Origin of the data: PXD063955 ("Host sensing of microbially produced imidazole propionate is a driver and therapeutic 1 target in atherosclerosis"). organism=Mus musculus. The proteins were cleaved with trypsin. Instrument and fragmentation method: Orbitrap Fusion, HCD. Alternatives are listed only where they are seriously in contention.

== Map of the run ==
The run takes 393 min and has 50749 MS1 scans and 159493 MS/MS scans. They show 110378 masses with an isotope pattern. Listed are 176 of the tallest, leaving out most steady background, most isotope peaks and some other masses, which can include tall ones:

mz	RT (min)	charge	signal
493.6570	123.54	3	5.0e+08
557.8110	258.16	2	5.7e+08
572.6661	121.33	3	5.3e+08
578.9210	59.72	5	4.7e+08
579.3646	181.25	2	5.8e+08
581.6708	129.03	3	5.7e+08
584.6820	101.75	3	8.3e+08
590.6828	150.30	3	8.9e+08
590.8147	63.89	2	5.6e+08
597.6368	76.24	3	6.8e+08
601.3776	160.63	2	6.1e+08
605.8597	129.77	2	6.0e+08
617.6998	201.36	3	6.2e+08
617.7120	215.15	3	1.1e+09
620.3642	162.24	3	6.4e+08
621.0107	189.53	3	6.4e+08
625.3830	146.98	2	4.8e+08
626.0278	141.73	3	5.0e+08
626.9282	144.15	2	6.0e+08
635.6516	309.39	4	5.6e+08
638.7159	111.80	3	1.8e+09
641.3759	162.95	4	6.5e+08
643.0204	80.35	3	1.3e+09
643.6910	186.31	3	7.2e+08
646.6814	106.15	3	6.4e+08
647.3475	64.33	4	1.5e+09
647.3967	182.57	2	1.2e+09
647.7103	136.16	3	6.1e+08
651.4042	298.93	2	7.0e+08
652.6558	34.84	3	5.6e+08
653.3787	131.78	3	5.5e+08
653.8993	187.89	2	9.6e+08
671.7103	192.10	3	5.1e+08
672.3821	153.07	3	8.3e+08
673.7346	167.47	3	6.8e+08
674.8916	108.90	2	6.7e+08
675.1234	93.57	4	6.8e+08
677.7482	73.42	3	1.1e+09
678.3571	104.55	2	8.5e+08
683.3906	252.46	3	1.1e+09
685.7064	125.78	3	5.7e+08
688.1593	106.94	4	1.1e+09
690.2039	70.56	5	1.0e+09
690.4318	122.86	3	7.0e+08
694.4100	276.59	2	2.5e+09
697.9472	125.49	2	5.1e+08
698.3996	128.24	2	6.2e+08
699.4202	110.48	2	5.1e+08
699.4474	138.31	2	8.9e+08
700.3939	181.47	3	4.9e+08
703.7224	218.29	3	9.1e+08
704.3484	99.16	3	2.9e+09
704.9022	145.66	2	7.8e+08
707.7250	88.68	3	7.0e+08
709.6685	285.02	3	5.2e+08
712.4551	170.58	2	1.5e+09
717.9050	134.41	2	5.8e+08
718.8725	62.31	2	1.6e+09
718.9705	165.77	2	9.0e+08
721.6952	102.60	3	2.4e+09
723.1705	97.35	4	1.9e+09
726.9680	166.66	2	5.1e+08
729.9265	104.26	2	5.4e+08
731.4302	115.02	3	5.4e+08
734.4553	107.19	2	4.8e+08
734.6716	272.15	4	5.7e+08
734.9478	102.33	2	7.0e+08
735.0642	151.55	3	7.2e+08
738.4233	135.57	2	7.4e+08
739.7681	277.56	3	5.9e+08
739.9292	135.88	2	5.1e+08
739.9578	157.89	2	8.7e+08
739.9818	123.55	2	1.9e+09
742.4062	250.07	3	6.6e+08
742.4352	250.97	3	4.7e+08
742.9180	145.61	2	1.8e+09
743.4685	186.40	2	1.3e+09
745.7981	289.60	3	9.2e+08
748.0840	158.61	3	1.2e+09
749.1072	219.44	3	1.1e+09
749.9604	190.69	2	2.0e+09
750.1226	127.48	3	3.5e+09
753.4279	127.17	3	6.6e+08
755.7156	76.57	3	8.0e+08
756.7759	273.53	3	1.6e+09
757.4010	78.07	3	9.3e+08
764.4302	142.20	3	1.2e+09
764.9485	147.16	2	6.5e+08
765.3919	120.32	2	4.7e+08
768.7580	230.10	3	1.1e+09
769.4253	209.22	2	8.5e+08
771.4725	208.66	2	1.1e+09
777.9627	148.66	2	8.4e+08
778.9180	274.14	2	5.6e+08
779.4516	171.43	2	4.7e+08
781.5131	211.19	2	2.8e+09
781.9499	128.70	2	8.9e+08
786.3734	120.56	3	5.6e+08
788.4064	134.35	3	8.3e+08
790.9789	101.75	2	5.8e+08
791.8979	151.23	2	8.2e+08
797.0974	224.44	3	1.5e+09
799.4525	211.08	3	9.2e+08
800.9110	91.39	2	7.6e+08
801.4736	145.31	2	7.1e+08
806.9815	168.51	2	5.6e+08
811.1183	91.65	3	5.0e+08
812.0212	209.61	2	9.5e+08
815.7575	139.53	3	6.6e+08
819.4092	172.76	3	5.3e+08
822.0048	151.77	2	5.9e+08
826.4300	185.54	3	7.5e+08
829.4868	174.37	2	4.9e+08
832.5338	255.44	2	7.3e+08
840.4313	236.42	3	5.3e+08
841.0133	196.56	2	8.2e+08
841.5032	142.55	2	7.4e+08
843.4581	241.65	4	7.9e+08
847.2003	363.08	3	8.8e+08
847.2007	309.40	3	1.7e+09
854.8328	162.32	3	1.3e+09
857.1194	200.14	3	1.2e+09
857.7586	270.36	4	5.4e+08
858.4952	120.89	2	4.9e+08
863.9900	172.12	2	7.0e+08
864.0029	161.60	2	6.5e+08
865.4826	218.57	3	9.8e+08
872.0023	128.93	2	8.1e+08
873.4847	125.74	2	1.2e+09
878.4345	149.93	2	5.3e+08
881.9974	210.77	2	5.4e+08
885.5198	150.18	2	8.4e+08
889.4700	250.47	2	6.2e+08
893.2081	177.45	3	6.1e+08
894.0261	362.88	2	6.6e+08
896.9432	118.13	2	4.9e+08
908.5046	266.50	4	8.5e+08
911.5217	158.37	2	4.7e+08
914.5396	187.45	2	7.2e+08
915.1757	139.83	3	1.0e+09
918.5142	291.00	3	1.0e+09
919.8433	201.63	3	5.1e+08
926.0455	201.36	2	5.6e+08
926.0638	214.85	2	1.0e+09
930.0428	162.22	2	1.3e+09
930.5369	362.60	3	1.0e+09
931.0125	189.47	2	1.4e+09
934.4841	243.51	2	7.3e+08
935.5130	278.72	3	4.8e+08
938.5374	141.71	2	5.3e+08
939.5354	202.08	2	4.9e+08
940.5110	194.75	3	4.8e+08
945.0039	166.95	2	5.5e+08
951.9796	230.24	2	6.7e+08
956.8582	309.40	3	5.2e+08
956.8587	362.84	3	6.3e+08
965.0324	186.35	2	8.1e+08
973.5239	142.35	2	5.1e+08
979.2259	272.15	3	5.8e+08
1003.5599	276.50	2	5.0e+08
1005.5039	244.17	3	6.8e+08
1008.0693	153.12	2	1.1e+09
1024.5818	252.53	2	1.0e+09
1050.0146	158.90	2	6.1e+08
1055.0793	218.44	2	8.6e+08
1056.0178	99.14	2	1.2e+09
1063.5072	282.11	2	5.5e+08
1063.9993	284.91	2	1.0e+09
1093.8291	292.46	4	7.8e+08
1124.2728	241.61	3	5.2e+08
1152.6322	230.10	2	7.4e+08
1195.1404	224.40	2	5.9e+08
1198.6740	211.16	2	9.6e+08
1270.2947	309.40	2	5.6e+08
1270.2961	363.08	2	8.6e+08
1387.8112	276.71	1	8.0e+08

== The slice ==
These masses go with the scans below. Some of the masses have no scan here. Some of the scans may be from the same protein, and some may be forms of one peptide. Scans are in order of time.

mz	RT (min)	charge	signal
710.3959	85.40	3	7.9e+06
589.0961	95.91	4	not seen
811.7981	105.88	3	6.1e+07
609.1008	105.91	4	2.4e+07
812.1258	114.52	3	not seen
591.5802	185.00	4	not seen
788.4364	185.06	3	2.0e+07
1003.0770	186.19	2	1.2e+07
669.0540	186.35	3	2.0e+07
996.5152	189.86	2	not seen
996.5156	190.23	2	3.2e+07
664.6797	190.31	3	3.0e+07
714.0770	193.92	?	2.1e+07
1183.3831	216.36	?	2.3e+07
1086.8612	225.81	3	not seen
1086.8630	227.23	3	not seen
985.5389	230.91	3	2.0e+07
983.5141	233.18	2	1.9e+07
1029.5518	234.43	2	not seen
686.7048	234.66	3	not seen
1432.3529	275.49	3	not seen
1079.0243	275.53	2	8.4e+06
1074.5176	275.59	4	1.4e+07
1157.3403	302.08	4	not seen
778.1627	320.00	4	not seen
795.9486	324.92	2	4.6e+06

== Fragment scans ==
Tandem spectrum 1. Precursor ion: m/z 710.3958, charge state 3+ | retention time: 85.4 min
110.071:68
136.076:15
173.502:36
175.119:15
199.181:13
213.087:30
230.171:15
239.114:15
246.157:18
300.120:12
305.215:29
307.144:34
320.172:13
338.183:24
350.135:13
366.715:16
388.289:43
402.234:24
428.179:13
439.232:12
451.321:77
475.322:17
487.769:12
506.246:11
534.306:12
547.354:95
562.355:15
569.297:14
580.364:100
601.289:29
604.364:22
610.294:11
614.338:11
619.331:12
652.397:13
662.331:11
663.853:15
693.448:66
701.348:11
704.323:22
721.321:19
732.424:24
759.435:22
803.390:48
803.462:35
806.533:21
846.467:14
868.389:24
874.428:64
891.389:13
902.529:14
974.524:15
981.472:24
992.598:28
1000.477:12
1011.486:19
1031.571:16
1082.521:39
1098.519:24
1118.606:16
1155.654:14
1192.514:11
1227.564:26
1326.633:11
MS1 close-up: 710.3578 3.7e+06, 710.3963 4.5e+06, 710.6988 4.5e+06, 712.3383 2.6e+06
Putative peptide: K(tmtpro)NPDSQYGELIEK(tmtpro)
Est. probability: 99%
Fragment ions: 136.076 is imm. Y, 300.120 is int PDS, 305.215 is whole tag, 350.135 is int YGE, 428.179 is int PDSQ, 451.321 is y1, 487.769 is b6++, 547.354 is b2, 562.355 is y2-H2O, 569.297 is b7++, 580.364 is y2, 662.331 is b9++, 693.448 is y3, 759.435 is b4, 806.533 is y4, 846.467 is b5, 974.524 is b6, 992.598 is y6, 1155.654 is y7

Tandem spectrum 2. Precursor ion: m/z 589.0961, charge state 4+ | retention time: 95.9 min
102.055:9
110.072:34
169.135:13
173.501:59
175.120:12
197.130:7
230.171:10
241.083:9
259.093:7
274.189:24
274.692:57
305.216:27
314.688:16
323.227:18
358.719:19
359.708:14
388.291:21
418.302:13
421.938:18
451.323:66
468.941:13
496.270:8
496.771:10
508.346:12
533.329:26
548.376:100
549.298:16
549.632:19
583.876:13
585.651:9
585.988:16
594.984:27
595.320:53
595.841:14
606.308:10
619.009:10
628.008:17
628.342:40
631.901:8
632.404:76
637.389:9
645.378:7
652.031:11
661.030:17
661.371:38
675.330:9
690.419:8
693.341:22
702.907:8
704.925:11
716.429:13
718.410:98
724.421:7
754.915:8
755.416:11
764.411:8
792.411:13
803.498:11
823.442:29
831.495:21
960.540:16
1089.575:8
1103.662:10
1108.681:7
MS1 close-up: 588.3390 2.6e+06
Putative peptide: (tmtpro)-IDQGLEEPGK(tmtpro)EPK(tmtpro) picked at isotope +1
Est. probability: 99%
Fragment ions: 102.055 is imm. E, 274.692 is y2++, 305.216 is whole tag, 418.302 is b1, 421.938 is y6+++, 451.323 is y1, 533.329 is b2, 548.376 is y2, 583.876 is y5++, 632.404 is y6++, 690.419 is a4, 716.429 is int EPGK(tmtpro), 718.410 is b4, 803.498 is a5, 831.495 is b5, 960.540 is b6, 1089.575 is b7

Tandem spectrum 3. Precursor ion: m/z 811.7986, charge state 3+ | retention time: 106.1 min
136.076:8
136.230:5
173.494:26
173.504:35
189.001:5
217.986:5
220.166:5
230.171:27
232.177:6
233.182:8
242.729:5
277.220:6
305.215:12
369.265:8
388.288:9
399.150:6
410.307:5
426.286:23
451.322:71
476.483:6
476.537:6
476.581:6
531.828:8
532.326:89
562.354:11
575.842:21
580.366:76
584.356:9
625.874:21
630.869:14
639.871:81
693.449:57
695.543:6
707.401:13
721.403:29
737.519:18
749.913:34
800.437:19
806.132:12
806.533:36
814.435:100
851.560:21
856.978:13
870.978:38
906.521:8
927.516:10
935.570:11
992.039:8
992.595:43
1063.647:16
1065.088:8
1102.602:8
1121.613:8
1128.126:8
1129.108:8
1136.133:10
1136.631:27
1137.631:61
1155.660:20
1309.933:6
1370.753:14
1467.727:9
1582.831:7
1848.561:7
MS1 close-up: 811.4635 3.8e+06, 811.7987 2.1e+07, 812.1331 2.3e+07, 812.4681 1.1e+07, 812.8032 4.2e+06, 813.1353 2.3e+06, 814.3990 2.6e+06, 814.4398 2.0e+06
Relative to scan 1, this peptide measures about 304.21 Da heavier. Shared peaks include that scan's y1, y2, y3, y4, y6 and y7. Moved by the same mass, divided by the ion's charge: that scan's b2 to 851.560, b4 to 1063.647, b6++ to 639.871, b7++ to 721.403, b9++ to 814.435.
Putative peptide: (tmtpro)-K(tmtpro)NPDSQYGELIEK(tmtpro)
Est. probability: 99%
Fragment ions: 136.076 is imm. Y, 305.215 is whole tag, 369.265 is b1++, 426.286 is b2++, 451.322 is y1, 532.326 is b4++, 562.354 is y2-H2O, 575.842 is b5++, 580.366 is y2, 630.869 is b6-H2O++, 639.871 is b6++, 693.449 is y3, 721.403 is b7++, 737.519 is b1, 749.913 is b8++, 806.132 is prec-NH3+++, 806.533 is y4, 814.435 is b9++, 851.560 is b2, 870.978 is b10++, 927.516 is b11++, 935.570 is y5, 992.039 is b12++, 992.595 is y6, 1063.647 is b4, 1155.660 is y7, 1370.753 is y9, 1582.831 is y11

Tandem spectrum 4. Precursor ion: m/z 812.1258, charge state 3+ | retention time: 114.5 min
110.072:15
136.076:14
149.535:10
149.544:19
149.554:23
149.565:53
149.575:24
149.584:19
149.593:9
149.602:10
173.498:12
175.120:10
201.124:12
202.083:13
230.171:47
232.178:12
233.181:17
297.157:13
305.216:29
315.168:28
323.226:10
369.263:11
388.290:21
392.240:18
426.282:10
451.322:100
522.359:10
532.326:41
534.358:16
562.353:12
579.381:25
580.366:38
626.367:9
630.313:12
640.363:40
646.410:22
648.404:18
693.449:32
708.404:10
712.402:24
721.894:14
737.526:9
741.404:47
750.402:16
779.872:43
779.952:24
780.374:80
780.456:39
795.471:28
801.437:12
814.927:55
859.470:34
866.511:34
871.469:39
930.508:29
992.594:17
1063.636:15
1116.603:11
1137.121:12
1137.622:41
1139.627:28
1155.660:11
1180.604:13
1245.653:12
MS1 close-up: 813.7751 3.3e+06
Against scan 3, this peptide measures about 0.98 Da heavier. Recurring here: scan 3's b2++, b4, b4++, y1, y2, y3, y6 and y7. Shifted by that mass, divided by the ion's charge: scan 3's b6++ to 640.363, b7++ to 721.894, b8++ to 750.402, b9++ to 814.927, b10++ to 871.469.
Putative peptide: (tmtpro)-K(tmtpro)NPDSQ(deam)YGELIEK(tmtpro)
Est. probability: 95%
Fragment ions: 136.076 is imm. Y, 305.216 is whole tag, 369.263 is b1++, 426.282 is b2++, 451.322 is y1, 532.326 is b4++, 562.353 is y2-H2O, 580.366 is y2, 640.363 is b6++, 693.449 is y3, 721.894 is b7++, 737.526 is b1, 741.404 is b8-H2O++, 750.402 is b8++, 814.927 is b9++, 871.469 is b10++, 992.594 is y6, 1063.636 is b4, 1155.660 is y7

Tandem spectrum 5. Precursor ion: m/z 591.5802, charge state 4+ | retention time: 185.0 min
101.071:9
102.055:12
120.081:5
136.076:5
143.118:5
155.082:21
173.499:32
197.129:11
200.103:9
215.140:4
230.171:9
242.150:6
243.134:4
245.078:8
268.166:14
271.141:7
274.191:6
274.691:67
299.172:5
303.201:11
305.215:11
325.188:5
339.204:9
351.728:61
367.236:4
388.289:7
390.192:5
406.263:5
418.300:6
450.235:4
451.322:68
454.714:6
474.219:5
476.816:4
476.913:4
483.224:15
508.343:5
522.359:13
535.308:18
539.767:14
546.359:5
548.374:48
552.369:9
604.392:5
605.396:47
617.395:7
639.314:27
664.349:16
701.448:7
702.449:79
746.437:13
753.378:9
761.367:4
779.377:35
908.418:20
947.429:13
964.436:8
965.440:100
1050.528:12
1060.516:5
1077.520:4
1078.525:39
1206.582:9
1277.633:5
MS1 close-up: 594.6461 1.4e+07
Putative peptide: (tmtpro)-TEEDEGLQAALTVPGPK(tmtpro)
Est. probability: 99%
Fragment ions: 101.071 is imm. Q, 102.055 is imm. E, 155.082 is int PG, 197.129 is int VP, 200.103 is int QA, 215.140 is int LT, 242.150 is int LQ, 245.078 is int ED, 271.141 is int QAA, 274.691 is y2++, 299.172 is int GLQ, 303.201 is y3++, 305.215 is whole tag, 351.728 is y4++, 406.263 is b1, 451.322 is y1, 535.308 is b2, 548.374 is y2, 605.396 is y3, 664.349 is b3, 702.449 is y4, 761.367 is b4-H2O, 779.377 is b4, 908.418 is b5, 947.429 is b6-H2O, 965.440 is b6, 1050.528 is a7, 1060.516 is b7-H2O, 1078.525 is b7, 1206.582 is b8, 1277.633 is b9

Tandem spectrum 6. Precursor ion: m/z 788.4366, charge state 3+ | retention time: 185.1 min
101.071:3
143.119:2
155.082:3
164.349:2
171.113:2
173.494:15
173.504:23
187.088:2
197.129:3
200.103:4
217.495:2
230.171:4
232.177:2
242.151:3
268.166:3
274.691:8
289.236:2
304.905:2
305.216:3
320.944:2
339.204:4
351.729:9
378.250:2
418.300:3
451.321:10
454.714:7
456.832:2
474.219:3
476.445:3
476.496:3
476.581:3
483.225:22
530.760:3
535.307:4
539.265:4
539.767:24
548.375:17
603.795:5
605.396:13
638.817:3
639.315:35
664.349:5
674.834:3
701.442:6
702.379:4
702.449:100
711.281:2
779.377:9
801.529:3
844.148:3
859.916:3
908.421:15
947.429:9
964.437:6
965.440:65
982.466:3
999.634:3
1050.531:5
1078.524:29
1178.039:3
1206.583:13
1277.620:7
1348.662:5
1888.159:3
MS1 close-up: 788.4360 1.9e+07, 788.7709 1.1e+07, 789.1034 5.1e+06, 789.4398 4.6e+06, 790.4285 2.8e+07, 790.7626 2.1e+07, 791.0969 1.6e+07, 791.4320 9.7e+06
The same neutral mass as scan 5, in a different charge state and at about the same time. Recurring here: that scan's b8, b9, y1, y2, y2++, y3, y4 and y4++.
Putative peptide: (tmtpro)-TEEDEGLQAALTVPGPK(tmtpro)
Est. probability: 99%
Fragment ions: 101.071 is imm. Q, 143.119 is int GL-CO, 155.082 is int PG, 171.113 is int GL, 197.129 is int VP, 200.103 is int QA, 242.151 is int LQ, 274.691 is y2++, 305.216 is whole tag, 351.729 is y4++, 451.321 is y1, 535.307 is b2, 548.375 is y2, 605.396 is y3, 664.349 is b3, 702.449 is y4, 779.377 is b4, 908.421 is b5, 947.429 is b6-H2O, 965.440 is b6, 1050.531 is a7, 1078.524 is b7, 1206.583 is b8, 1277.620 is b9, 1348.662 is b10

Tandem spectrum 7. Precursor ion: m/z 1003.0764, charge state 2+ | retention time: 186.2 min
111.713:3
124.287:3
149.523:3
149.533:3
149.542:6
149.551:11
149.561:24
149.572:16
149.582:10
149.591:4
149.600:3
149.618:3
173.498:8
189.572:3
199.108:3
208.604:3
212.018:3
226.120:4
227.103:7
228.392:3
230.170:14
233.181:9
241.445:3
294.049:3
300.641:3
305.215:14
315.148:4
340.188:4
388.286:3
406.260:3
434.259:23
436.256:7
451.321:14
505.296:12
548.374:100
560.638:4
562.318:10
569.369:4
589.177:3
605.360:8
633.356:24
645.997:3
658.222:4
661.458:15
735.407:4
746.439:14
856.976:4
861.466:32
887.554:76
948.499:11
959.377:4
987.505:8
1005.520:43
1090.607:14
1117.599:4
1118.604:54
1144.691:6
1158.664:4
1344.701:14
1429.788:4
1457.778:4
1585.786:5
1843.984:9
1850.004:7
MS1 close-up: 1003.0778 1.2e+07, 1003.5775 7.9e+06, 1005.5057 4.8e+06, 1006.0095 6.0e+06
Putative peptide: (tmtpro)-EAGALDSGIPELPK(tmtpro)
Est. probability: 99%
Fragment ions: 199.108 is int PE-CO, 227.103 is int PE, 305.215 is whole tag, 340.188 is int IPE, 406.260 is a1, 434.259 is b1, 451.321 is y1, 505.296 is b2, 548.374 is y2, 562.318 is b3, 605.360 is a4, 633.356 is b4, 661.458 is y3, 746.439 is b5, 861.466 is b6, 887.554 is y5, 948.499 is b7, 987.505 is b8-H2O, 1005.520 is b8, 1090.607 is a9, 1118.604 is b9, 1144.691 is y8, 1344.701 is b11, 1429.788 is a12, 1457.778 is b12

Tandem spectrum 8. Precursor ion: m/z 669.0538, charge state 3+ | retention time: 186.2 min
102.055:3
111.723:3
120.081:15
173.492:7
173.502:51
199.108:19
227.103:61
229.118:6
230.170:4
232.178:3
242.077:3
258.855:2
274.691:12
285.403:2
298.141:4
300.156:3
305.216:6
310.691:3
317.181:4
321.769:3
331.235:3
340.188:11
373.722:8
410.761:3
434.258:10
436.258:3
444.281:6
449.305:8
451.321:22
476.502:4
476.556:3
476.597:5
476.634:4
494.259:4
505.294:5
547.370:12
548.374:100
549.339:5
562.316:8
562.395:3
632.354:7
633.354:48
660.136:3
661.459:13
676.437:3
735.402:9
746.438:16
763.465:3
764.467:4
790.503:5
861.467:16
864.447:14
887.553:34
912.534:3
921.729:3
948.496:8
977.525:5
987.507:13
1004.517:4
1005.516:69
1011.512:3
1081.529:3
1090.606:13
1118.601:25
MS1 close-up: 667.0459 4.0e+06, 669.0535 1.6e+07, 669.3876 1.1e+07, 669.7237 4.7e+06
Same neutral mass as scan 7, in a different charge state and at about the same time. Recurring here: that scan's b6, b7, b8, b9, y1, y2, y3 and y5.
Putative peptide: (tmtpro)-EAGALDSGIPELPK(tmtpro)
Est. probability: 99%
Fragment ions: 102.055 is imm. E, 199.108 is int PE-CO, 227.103 is int PE, 229.118 is int LD, 274.691 is y2++, 300.156 is int ALD, 305.216 is whole tag, 331.235 is y3++, 340.188 is int IPE, 434.258 is b1, 444.281 is y5++, 451.321 is y1, 505.294 is b2, 548.374 is y2, 562.316 is b3, 633.354 is b4, 661.459 is y3, 746.438 is b5, 790.503 is y4, 861.467 is b6, 887.553 is y5, 948.496 is b7, 977.525 is a8, 987.507 is b8-H2O, 1005.516 is b8, 1090.606 is a9, 1118.601 is b9

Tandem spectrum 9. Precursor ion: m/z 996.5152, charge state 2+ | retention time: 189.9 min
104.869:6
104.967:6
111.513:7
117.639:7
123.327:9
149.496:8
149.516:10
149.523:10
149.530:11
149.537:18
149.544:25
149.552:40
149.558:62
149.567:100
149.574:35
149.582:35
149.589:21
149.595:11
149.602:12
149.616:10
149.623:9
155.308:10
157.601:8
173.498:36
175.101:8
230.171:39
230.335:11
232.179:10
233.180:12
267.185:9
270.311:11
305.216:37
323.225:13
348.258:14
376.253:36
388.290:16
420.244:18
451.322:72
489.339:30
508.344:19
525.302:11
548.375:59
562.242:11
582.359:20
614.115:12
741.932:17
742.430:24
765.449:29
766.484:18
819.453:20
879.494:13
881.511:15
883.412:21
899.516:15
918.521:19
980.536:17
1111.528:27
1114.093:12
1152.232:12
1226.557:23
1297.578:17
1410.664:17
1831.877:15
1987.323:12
Putative peptide: (tmtpro)-DEGNYLDDALMK(tmtpro)
Est. probability: 99%
Fragment ions: 305.216 is whole tag, 420.244 is b1, 451.322 is y1, 582.359 is y2, 766.484 is y4, 881.511 is y5, 883.412 is b5, 1111.528 is b7, 1226.557 is b8, 1297.578 is b9, 1410.664 is b10

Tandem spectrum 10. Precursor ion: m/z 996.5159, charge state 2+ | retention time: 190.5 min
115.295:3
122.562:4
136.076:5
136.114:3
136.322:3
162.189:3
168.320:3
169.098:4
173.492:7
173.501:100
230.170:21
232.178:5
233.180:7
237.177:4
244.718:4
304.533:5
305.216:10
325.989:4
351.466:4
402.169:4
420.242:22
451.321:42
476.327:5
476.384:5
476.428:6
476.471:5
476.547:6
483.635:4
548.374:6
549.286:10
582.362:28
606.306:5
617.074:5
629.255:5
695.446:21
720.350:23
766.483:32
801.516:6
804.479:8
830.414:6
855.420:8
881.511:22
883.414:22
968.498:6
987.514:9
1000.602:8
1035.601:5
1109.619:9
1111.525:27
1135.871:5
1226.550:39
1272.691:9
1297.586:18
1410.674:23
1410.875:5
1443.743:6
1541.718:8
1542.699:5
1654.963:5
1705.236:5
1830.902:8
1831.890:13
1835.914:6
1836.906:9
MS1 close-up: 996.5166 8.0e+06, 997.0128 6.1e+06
The same precursor as scan 9. The peaks in common include scan 9's b7, b8, b9, b10, y1, y2, y4 and y5.
Putative peptide: (tmtpro)-DEGNYLDDALMK(tmtpro)
Est. probability: 99%
Fragment ions: 136.076 is imm. Y, 305.216 is whole tag, 420.242 is b1, 451.321 is y1, 549.286 is b2, 582.362 is y2, 606.306 is b3, 695.446 is y3, 720.350 is b4, 766.483 is y4, 855.420 is a5, 881.511 is y5, 883.414 is b5, 987.514 is prec-H2O++, 1109.619 is y7, 1111.525 is b7, 1226.550 is b8, 1272.691 is y8, 1297.586 is b9, 1410.674 is b10, 1443.743 is y10, 1541.718 is b11

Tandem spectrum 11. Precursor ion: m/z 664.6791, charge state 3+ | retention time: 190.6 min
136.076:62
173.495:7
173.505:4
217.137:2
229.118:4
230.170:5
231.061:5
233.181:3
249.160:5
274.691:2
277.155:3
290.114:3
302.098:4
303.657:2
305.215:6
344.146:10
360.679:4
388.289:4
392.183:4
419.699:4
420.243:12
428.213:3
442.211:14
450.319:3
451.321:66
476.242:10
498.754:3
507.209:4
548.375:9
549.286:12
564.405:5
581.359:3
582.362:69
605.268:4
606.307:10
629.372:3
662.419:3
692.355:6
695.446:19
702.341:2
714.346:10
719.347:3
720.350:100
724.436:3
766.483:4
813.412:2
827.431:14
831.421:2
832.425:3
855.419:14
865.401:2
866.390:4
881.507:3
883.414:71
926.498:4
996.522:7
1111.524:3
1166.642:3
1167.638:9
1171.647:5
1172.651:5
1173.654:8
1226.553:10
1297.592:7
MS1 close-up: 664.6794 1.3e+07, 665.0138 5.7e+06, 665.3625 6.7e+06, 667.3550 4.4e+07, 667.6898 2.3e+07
The same neutral mass as scan 9, at another charge. Shared peaks include that scan's b5, b7, b8, b9, y1, y2, y4 and y5.
Putative peptide: (tmtpro)-DEGNYLDDALMK(tmtpro)
Est. probability: 99%
Fragment ions: 136.076 is imm. Y, 229.118 is int LD, 231.061 is int DD, 249.160 is int YL-CO, 277.155 is int YL, 302.098 is int DDA, 305.215 is whole tag, 344.146 is int LDD, 392.183 is int YLD, 420.243 is b1, 451.321 is y1, 507.209 is int YLDD, 549.286 is b2, 582.362 is y2, 606.307 is b3, 692.355 is a4, 695.446 is y3, 702.341 is b4-H2O, 720.350 is b4, 766.483 is y4, 855.419 is a5, 865.401 is b5-H2O, 866.390 is b5-NH3, 881.507 is y5, 883.414 is b5, 996.522 is prec++, 1111.524 is b7, 1226.553 is b8, 1297.592 is b9

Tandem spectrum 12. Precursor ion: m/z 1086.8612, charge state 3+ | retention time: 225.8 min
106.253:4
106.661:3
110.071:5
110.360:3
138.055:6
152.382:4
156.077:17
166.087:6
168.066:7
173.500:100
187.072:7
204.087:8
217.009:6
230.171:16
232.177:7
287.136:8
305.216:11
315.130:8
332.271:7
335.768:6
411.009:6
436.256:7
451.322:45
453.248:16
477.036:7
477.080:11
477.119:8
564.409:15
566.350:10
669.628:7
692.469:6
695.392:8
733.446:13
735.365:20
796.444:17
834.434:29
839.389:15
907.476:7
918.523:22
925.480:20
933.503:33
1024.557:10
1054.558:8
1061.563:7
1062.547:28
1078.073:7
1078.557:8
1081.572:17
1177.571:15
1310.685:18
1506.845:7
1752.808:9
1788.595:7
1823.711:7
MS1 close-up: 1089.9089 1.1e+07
Putative peptide: (tmtpro)-WEDVVEDGEGQEASLGATGVETEDK(tmtpro)
Est. probability: 99%
Fragment ions: 287.136 is int GATG, 305.216 is whole tag, 315.130 is int EGQ, 451.322 is y1, 566.350 is y2, 695.392 is y3, 735.365 is b3, 796.444 is y4, 834.434 is b4, 907.476 is y5-H2O, 925.480 is y5, 933.503 is b5, 1024.557 is y6, 1062.547 is b6, 1081.572 is y7, 1177.571 is b7, 1310.685 is y10

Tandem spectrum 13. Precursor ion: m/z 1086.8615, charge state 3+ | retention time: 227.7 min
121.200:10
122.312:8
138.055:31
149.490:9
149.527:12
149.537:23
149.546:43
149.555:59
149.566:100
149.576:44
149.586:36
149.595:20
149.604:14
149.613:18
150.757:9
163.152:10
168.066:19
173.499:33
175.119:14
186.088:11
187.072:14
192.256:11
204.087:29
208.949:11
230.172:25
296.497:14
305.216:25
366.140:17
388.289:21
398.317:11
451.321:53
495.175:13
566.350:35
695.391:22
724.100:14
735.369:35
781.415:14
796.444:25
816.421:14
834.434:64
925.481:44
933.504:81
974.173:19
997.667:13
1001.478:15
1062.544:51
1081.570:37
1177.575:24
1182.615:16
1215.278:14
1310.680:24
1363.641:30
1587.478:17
Same precursor as scan 12, but 2 min later. The peaks in common include scan 12's b7, y1, y2, y3, y4, y5, y7 and y10.
Putative peptide: (tmtpro)-WEDVVEDGEGQEASLGATGVETEDK(tmtpro)
Est. probability: 99%
Fragment ions: 186.088 is int GQ, 187.072 is int GE, 305.216 is whole tag, 451.321 is y1, 566.350 is y2, 695.391 is y3, 735.369 is b3, 796.444 is y4, 816.421 is b4-H2O, 834.434 is b4, 925.481 is y5, 933.504 is b5, 1062.544 is b6, 1081.570 is y7, 1177.575 is b7, 1182.615 is y8, 1310.680 is y10, 1363.641 is b9

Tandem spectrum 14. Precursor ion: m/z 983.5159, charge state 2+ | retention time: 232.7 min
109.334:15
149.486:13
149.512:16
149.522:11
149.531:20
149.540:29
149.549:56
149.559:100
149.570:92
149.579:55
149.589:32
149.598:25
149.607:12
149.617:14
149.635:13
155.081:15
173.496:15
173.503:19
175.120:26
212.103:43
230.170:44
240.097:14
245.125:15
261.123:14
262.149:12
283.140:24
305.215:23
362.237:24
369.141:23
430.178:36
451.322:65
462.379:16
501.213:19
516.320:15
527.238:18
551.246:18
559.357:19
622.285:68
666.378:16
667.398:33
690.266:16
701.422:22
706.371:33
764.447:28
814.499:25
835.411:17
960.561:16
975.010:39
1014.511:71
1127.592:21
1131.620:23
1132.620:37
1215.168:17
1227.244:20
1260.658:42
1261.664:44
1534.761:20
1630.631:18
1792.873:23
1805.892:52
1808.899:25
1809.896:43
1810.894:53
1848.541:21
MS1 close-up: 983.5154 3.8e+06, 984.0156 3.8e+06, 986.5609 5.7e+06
Putative peptide: (tmtpro)-GAGTDEGC(cam)LIEILASR
Est. probability: 90%
Fragment ions: 175.120 is y1, 245.125 is y2-NH3, 262.149 is y2, 305.215 is whole tag, 362.237 is b1, 559.357 is y5, 706.371 is b5, 835.411 is b6, 975.010 is prec-NH3++, 1131.620 is y10, 1260.658 is y11, 1261.664 is y11 M+1

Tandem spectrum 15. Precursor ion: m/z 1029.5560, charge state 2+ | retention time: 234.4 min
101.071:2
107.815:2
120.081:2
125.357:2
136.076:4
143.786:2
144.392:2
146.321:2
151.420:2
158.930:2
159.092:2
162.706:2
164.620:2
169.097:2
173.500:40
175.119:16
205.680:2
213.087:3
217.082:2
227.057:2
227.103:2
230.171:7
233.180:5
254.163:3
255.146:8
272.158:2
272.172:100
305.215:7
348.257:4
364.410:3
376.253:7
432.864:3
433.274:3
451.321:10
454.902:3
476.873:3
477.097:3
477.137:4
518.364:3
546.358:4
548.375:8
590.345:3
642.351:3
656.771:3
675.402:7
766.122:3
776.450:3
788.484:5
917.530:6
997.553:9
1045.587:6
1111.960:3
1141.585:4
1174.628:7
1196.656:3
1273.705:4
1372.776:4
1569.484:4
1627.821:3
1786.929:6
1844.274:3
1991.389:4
Putative peptide: (tmtpro)-AGLELEQEVVGLEDPR
Est. probability: 99%
Fragment ions: 101.071 is imm. Q, 175.119 is y1, 213.087 is int DP, 254.163 is y2-H2O, 255.146 is y2-NH3, 272.172 is y2, 305.215 is whole tag, 348.257 is a1, 376.253 is b1, 433.274 is b2, 518.364 is a3, 546.358 is b3, 675.402 is b4, 788.484 is b5, 917.530 is b6, 1045.587 is b7, 1141.585 is y10, 1174.628 is b8, 1273.705 is b9, 1372.776 is b10, 1786.929 is b14

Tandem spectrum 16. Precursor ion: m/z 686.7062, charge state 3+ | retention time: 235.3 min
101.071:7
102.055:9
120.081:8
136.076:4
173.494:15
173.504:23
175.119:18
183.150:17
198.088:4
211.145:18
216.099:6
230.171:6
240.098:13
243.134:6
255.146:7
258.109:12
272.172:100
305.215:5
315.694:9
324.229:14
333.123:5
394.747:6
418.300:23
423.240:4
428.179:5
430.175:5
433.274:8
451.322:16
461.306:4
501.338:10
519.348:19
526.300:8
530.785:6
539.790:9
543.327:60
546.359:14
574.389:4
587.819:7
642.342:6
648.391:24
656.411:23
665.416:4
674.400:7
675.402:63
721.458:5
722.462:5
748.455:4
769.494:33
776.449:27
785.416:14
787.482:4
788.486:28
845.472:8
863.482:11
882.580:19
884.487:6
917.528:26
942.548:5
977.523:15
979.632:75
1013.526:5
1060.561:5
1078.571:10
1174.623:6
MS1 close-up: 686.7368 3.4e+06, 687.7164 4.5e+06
The same neutral mass as scan 15, at another charge. The peaks in common include that scan's b2, b3, b4, b5, b6, b8, y1 and y2.
Putative peptide: (tmtpro)-AGLELEQEVVGLEDPR
Est. probability: 99%
Fragment ions: 101.071 is imm. Q, 102.055 is imm. E, 175.119 is y1, 255.146 is y2-NH3, 272.172 is y2, 305.215 is whole tag, 433.274 is b2, 546.359 is b3, 675.402 is b4, 785.416 is y7, 788.486 is b5, 884.487 is y8, 917.528 is b6, 1013.526 is y9, 1174.623 is b8

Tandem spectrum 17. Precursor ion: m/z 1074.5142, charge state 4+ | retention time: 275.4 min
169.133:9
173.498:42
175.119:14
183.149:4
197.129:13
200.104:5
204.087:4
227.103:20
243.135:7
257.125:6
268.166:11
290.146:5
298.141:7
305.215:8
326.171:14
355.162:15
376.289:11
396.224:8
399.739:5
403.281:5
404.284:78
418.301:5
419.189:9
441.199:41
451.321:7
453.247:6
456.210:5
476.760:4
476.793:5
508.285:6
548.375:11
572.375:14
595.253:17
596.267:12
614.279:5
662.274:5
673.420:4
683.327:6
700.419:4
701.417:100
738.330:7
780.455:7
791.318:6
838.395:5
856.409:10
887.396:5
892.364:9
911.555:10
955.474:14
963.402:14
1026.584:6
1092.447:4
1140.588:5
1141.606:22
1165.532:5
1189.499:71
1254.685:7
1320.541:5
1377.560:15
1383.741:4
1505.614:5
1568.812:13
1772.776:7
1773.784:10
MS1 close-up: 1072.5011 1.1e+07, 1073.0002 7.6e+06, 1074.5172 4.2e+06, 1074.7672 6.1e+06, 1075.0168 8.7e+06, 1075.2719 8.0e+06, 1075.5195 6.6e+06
Putative peptide: (tmtpro)-VPAEPLDDLEGQPEQTGTLEVPVAQGMPEATEQDEDR
Est. probability: 99%
Fragment ions: 169.133 is int VP-CO, 175.119 is y1, 197.129 is int VP, 200.104 is int AQ, 227.103 is int EP, 243.135 is int LE, 257.125 is int AQG, 268.166 is int PVA, 290.146 is y2, 298.141 is int PAE, 305.215 is whole tag, 326.171 is int PLD, 355.162 is int QPE, 376.289 is a1, 396.224 is int PVAQ, 404.284 is b1, 419.189 is y3, 441.199 is int PLDD, 453.247 is int PVAQG, 456.210 is int PEQT, 572.375 is b3, 595.253 is y10++, 614.279 is int PEQTGT, 662.274 is y5, 673.420 is a4, 683.327 is int PLDDLE, 701.417 is b4, 780.455 is b5-H2O, 791.318 is y6, 892.364 is y7, 911.555 is b6, 963.402 is y8, 1026.584 is b7, 1092.447 is y9, 1141.606 is b8, 1189.499 is y10, 1254.685 is b9, 1320.541 is y11, 1377.560 is y12, 1383.741 is b10, 1505.614 is y13, 1568.812 is b12, 1772.776 is y16, 1773.784 is y16 M+1

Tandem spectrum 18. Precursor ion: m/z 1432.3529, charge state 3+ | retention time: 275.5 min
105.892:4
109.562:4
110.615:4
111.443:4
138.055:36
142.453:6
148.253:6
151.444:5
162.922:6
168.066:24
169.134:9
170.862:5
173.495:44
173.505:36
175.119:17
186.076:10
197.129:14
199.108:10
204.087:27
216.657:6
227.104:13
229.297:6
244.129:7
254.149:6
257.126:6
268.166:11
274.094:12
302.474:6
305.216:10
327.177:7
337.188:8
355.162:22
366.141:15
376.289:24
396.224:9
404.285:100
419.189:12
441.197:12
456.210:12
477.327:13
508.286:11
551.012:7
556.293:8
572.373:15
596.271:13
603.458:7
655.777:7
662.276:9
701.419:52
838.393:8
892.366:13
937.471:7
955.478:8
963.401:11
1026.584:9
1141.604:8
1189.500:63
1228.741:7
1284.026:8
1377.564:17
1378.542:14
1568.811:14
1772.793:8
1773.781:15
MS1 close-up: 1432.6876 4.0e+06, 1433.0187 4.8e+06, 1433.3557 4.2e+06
Same neutral mass as scan 17, at another charge and at about the same time. The peaks in common include that scan's y1, y3, y5, y7, y8, y10, y12 and y16.
Putative peptide: (tmtpro)-VPAEPLDDLEGQPEQTGTLEVPVAQGMPEATEQDEDR
Est. probability: 90%
Fragment ions: 169.134 is int VP-CO, 175.119 is y1, 197.129 is int VP, 199.108 is int EP-CO, 227.104 is int EP, 257.126 is int AQG, 268.166 is int PVA, 305.216 is whole tag, 355.162 is int QPE, 376.289 is a1, 396.224 is int PVAQ, 404.285 is b1, 419.189 is y3, 441.197 is int PLDD, 456.210 is int PEQT, 572.373 is b3, 662.276 is y5, 701.419 is b4, 892.366 is y7, 963.401 is y8, 1026.584 is b7, 1141.604 is b8, 1189.500 is y10, 1377.564 is y12, 1568.811 is b12, 1772.793 is y16

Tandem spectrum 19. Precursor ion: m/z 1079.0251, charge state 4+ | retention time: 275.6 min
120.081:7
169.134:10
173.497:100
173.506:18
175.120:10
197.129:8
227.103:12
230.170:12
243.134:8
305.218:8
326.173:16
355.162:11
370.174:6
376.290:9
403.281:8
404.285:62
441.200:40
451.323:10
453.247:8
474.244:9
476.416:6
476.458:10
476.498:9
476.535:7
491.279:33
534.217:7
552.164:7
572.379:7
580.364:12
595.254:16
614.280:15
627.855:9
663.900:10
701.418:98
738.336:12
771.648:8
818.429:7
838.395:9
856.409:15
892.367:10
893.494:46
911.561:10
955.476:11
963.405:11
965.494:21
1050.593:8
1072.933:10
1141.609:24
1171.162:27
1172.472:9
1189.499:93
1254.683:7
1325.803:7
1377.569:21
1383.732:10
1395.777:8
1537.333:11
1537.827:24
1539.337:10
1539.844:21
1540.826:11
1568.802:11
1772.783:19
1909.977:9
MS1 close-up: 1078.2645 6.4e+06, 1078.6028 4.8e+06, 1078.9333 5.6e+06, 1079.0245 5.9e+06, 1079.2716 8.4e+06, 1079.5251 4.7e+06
Putative peptide: (tmtpro)-VPAEPLDDLEGQP(ox)EQTGTLEVPVAQGMPEATEQDEDR picked at isotope +2
Est. probability: 85%
Fragment ions: 175.120 is y1, 305.218 is whole tag, 326.173 is int PLD, 376.290 is a1, 404.285 is b1, 441.200 is int PLDD, 453.247 is int PVAQG, 534.217 is y4, 572.379 is b3, 595.254 is y10++, 701.418 is b4, 892.367 is y7, 911.561 is b6, 963.405 is y8, 1141.609 is b8, 1172.472 is y10-NH3, 1189.499 is y10, 1254.683 is b9, 1377.569 is y12, 1383.732 is b10, 1772.783 is y16

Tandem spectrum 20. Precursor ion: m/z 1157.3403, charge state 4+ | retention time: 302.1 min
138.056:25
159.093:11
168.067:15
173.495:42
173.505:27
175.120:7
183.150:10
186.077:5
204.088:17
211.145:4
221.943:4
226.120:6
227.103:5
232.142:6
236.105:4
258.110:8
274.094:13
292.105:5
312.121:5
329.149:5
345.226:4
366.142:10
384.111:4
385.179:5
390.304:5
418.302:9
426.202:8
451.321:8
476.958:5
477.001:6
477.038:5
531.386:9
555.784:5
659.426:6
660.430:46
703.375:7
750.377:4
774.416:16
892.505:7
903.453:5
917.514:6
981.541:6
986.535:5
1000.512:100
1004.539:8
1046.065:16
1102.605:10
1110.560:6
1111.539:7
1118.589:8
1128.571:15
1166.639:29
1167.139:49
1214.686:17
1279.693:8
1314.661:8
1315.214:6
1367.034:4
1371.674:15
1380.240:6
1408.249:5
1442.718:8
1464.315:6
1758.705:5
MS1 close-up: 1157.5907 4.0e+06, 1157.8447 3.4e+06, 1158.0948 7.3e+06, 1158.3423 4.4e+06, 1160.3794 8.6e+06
Putative peptide: (tmtpro)-LLEPC(cam)SPIPILTDAHELQPQAEGIQEAGWQPEAGTEALGR
Est. probability: 99%
Fragment ions: 159.093 is imm. W, 175.120 is y1, 183.150 is int PI-CO, 211.145 is int PI, 226.120 is int QP, 227.103 is int EP, 232.142 is y2, 258.110 is int QE, 329.149 is int QAE, 345.226 is y3, 390.304 is a1, 418.302 is b1, 426.202 is int PQAE, 531.386 is b2, 555.784 is y11-H2O++, 660.430 is b3, 703.375 is y7, 774.416 is y8, 903.453 is y9, 917.514 is b5, 981.541 is b15++, 986.535 is b6-H2O, 1000.512 is y10, 1004.539 is b6, 1046.065 is b16++, 1102.605 is b17++, 1110.560 is y11-H2O, 1111.539 is y11-NH3, 1128.571 is y11, 1166.639 is b18++, 1167.139 is b18++ M+1, 1214.686 is b8, 1314.661 is y12, 1371.674 is y13, 1442.718 is y14

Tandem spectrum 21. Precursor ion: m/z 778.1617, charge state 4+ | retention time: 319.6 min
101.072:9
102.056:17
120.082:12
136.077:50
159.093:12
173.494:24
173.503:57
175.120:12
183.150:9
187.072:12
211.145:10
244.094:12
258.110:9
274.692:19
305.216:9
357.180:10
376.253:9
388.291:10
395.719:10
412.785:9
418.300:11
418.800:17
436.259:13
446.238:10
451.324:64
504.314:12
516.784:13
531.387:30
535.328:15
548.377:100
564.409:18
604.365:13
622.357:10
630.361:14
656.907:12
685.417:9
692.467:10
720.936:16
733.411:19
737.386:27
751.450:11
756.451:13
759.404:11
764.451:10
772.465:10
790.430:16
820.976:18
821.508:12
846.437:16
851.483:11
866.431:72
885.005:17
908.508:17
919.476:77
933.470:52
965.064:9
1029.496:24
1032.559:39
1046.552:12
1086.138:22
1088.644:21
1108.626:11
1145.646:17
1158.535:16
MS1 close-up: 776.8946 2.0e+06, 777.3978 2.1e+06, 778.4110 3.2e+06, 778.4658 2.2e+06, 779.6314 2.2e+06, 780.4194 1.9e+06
Putative peptide: (tmtpro)-AVEEGELLQDAVGEAWSLGSSEPK(tmtpro)
Est. probability: 99%
Fragment ions: 101.072 is imm. Q, 102.056 is imm. E, 159.093 is imm. W, 258.110 is int GEA, 274.692 is y2++, 305.216 is whole tag, 357.180 is int LQD, 376.253 is b1, 451.324 is y1, 548.377 is y2, 604.365 is b3, 733.411 is b4, 764.451 is y4, 790.430 is b5, 851.483 is y5, 908.508 is y6, 919.476 is b6, 1032.559 is b7, 1108.626 is y8, 1145.646 is b8

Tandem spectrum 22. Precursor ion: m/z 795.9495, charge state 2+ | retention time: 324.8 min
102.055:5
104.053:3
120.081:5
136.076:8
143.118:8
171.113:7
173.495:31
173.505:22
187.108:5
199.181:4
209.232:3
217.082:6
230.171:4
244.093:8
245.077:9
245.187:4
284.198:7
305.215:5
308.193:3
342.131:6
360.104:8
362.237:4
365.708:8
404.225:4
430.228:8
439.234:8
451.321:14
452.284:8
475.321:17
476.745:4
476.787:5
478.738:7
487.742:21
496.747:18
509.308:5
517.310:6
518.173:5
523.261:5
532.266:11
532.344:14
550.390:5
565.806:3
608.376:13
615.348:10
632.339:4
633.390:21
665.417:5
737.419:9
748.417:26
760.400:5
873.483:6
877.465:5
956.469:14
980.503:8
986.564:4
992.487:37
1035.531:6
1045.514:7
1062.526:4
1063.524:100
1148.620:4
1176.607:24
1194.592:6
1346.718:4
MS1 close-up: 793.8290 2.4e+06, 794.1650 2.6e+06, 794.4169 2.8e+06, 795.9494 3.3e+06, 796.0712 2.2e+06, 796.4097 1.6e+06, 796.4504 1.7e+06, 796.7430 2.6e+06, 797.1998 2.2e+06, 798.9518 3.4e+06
Putative peptide: (tmtpro)-GLGTDEDAIIGIL
Est. probability: 99%
Fragment ions: 102.055 is imm. E, 245.187 is y2, 284.198 is y3-H2O, 305.215 is whole tag, 360.104 is int DED, 362.237 is b1, 475.321 is b2, 532.344 is b3, 633.390 is b4, 748.417 is b5, 877.465 is b6, 992.487 is b7, 1035.531 is a8, 1045.514 is b8-H2O, 1063.524 is b8, 1148.620 is a9, 1176.607 is b9, 1346.718 is b11

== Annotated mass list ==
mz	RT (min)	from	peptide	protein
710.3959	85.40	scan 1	K(tmtpro)NPDSQYGELIEK(tmtpro)	Cmpk1
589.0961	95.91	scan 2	(tmtpro)-IDQGLEEPGK(tmtpro)EPK(tmtpro) picked at isotope +1	Nes
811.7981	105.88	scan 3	(tmtpro)-K(tmtpro)NPDSQYGELIEK(tmtpro)	Cmpk1
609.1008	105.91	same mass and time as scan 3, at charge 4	(tmtpro)-K(tmtpro)NPDSQYGELIEK(tmtpro)	Cmpk1
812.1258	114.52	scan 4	(tmtpro)-K(tmtpro)NPDSQ(deam)YGELIEK(tmtpro)	Cmpk1
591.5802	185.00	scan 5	(tmtpro)-TEEDEGLQAALTVPGPK(tmtpro)	Nes
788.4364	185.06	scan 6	(tmtpro)-TEEDEGLQAALTVPGPK(tmtpro)	Nes
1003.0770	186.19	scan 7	(tmtpro)-EAGALDSGIPELPK(tmtpro)	Nes
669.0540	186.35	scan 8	(tmtpro)-EAGALDSGIPELPK(tmtpro)	Nes
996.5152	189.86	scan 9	(tmtpro)-DEGNYLDDALMK(tmtpro)	Anxa4
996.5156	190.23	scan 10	(tmtpro)-DEGNYLDDALMK(tmtpro)	Anxa4
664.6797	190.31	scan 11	(tmtpro)-DEGNYLDDALMK(tmtpro)	Anxa4
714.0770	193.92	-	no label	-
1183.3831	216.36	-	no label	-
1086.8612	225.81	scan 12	(tmtpro)-WEDVVEDGEGQEASLGATGVETEDK(tmtpro)	Nes
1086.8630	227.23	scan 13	(tmtpro)-WEDVVEDGEGQEASLGATGVETEDK(tmtpro)	Nes
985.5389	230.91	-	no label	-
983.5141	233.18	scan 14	(tmtpro)-GAGTDEGC(cam)LIEILASR	Anxa4
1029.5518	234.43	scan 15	(tmtpro)-AGLELEQEVVGLEDPR	Nes
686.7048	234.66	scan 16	(tmtpro)-AGLELEQEVVGLEDPR	Nes
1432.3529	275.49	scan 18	(tmtpro)-VPAEPLDDLEGQPEQTGTLEVPVAQGMPEATEQDEDR	Nes
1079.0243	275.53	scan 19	(tmtpro)-VPAEPLDDLEGQP(ox)EQTGTLEVPVAQGMPEATEQDEDR picked at isotope +2	Nes
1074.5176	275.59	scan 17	(tmtpro)-VPAEPLDDLEGQPEQTGTLEVPVAQGMPEATEQDEDR	Nes
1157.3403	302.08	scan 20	(tmtpro)-LLEPC(cam)SPIPILTDAHELQPQAEGIQEAGWQPEAGTEALGR	Nes
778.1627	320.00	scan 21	(tmtpro)-AVEEGELLQDAVGEAWSLGSSEPK(tmtpro)	Nes
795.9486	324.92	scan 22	(tmtpro)-GLGTDEDAIIGIL	Anxa4

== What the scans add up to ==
- Scans 2, 5, 6, 7, 8, 12, 13, 15, 16, 17, 18, 19, 20 and 21: 8 peptides of Nestin (Nes, Q6P5H2). These scans cover residues 1233-1257, 1271-1294, 1298-1334, 1354-1369, 1390-1416 and 1459-1515 of its 1864 residues.
- Scans 9, 10, 11, 14 and 22: 3 peptides of Annexin A4 (Anxa4, P97429). These scans cover residues 29-41, 101-116 and 161-172 of its 319 residues.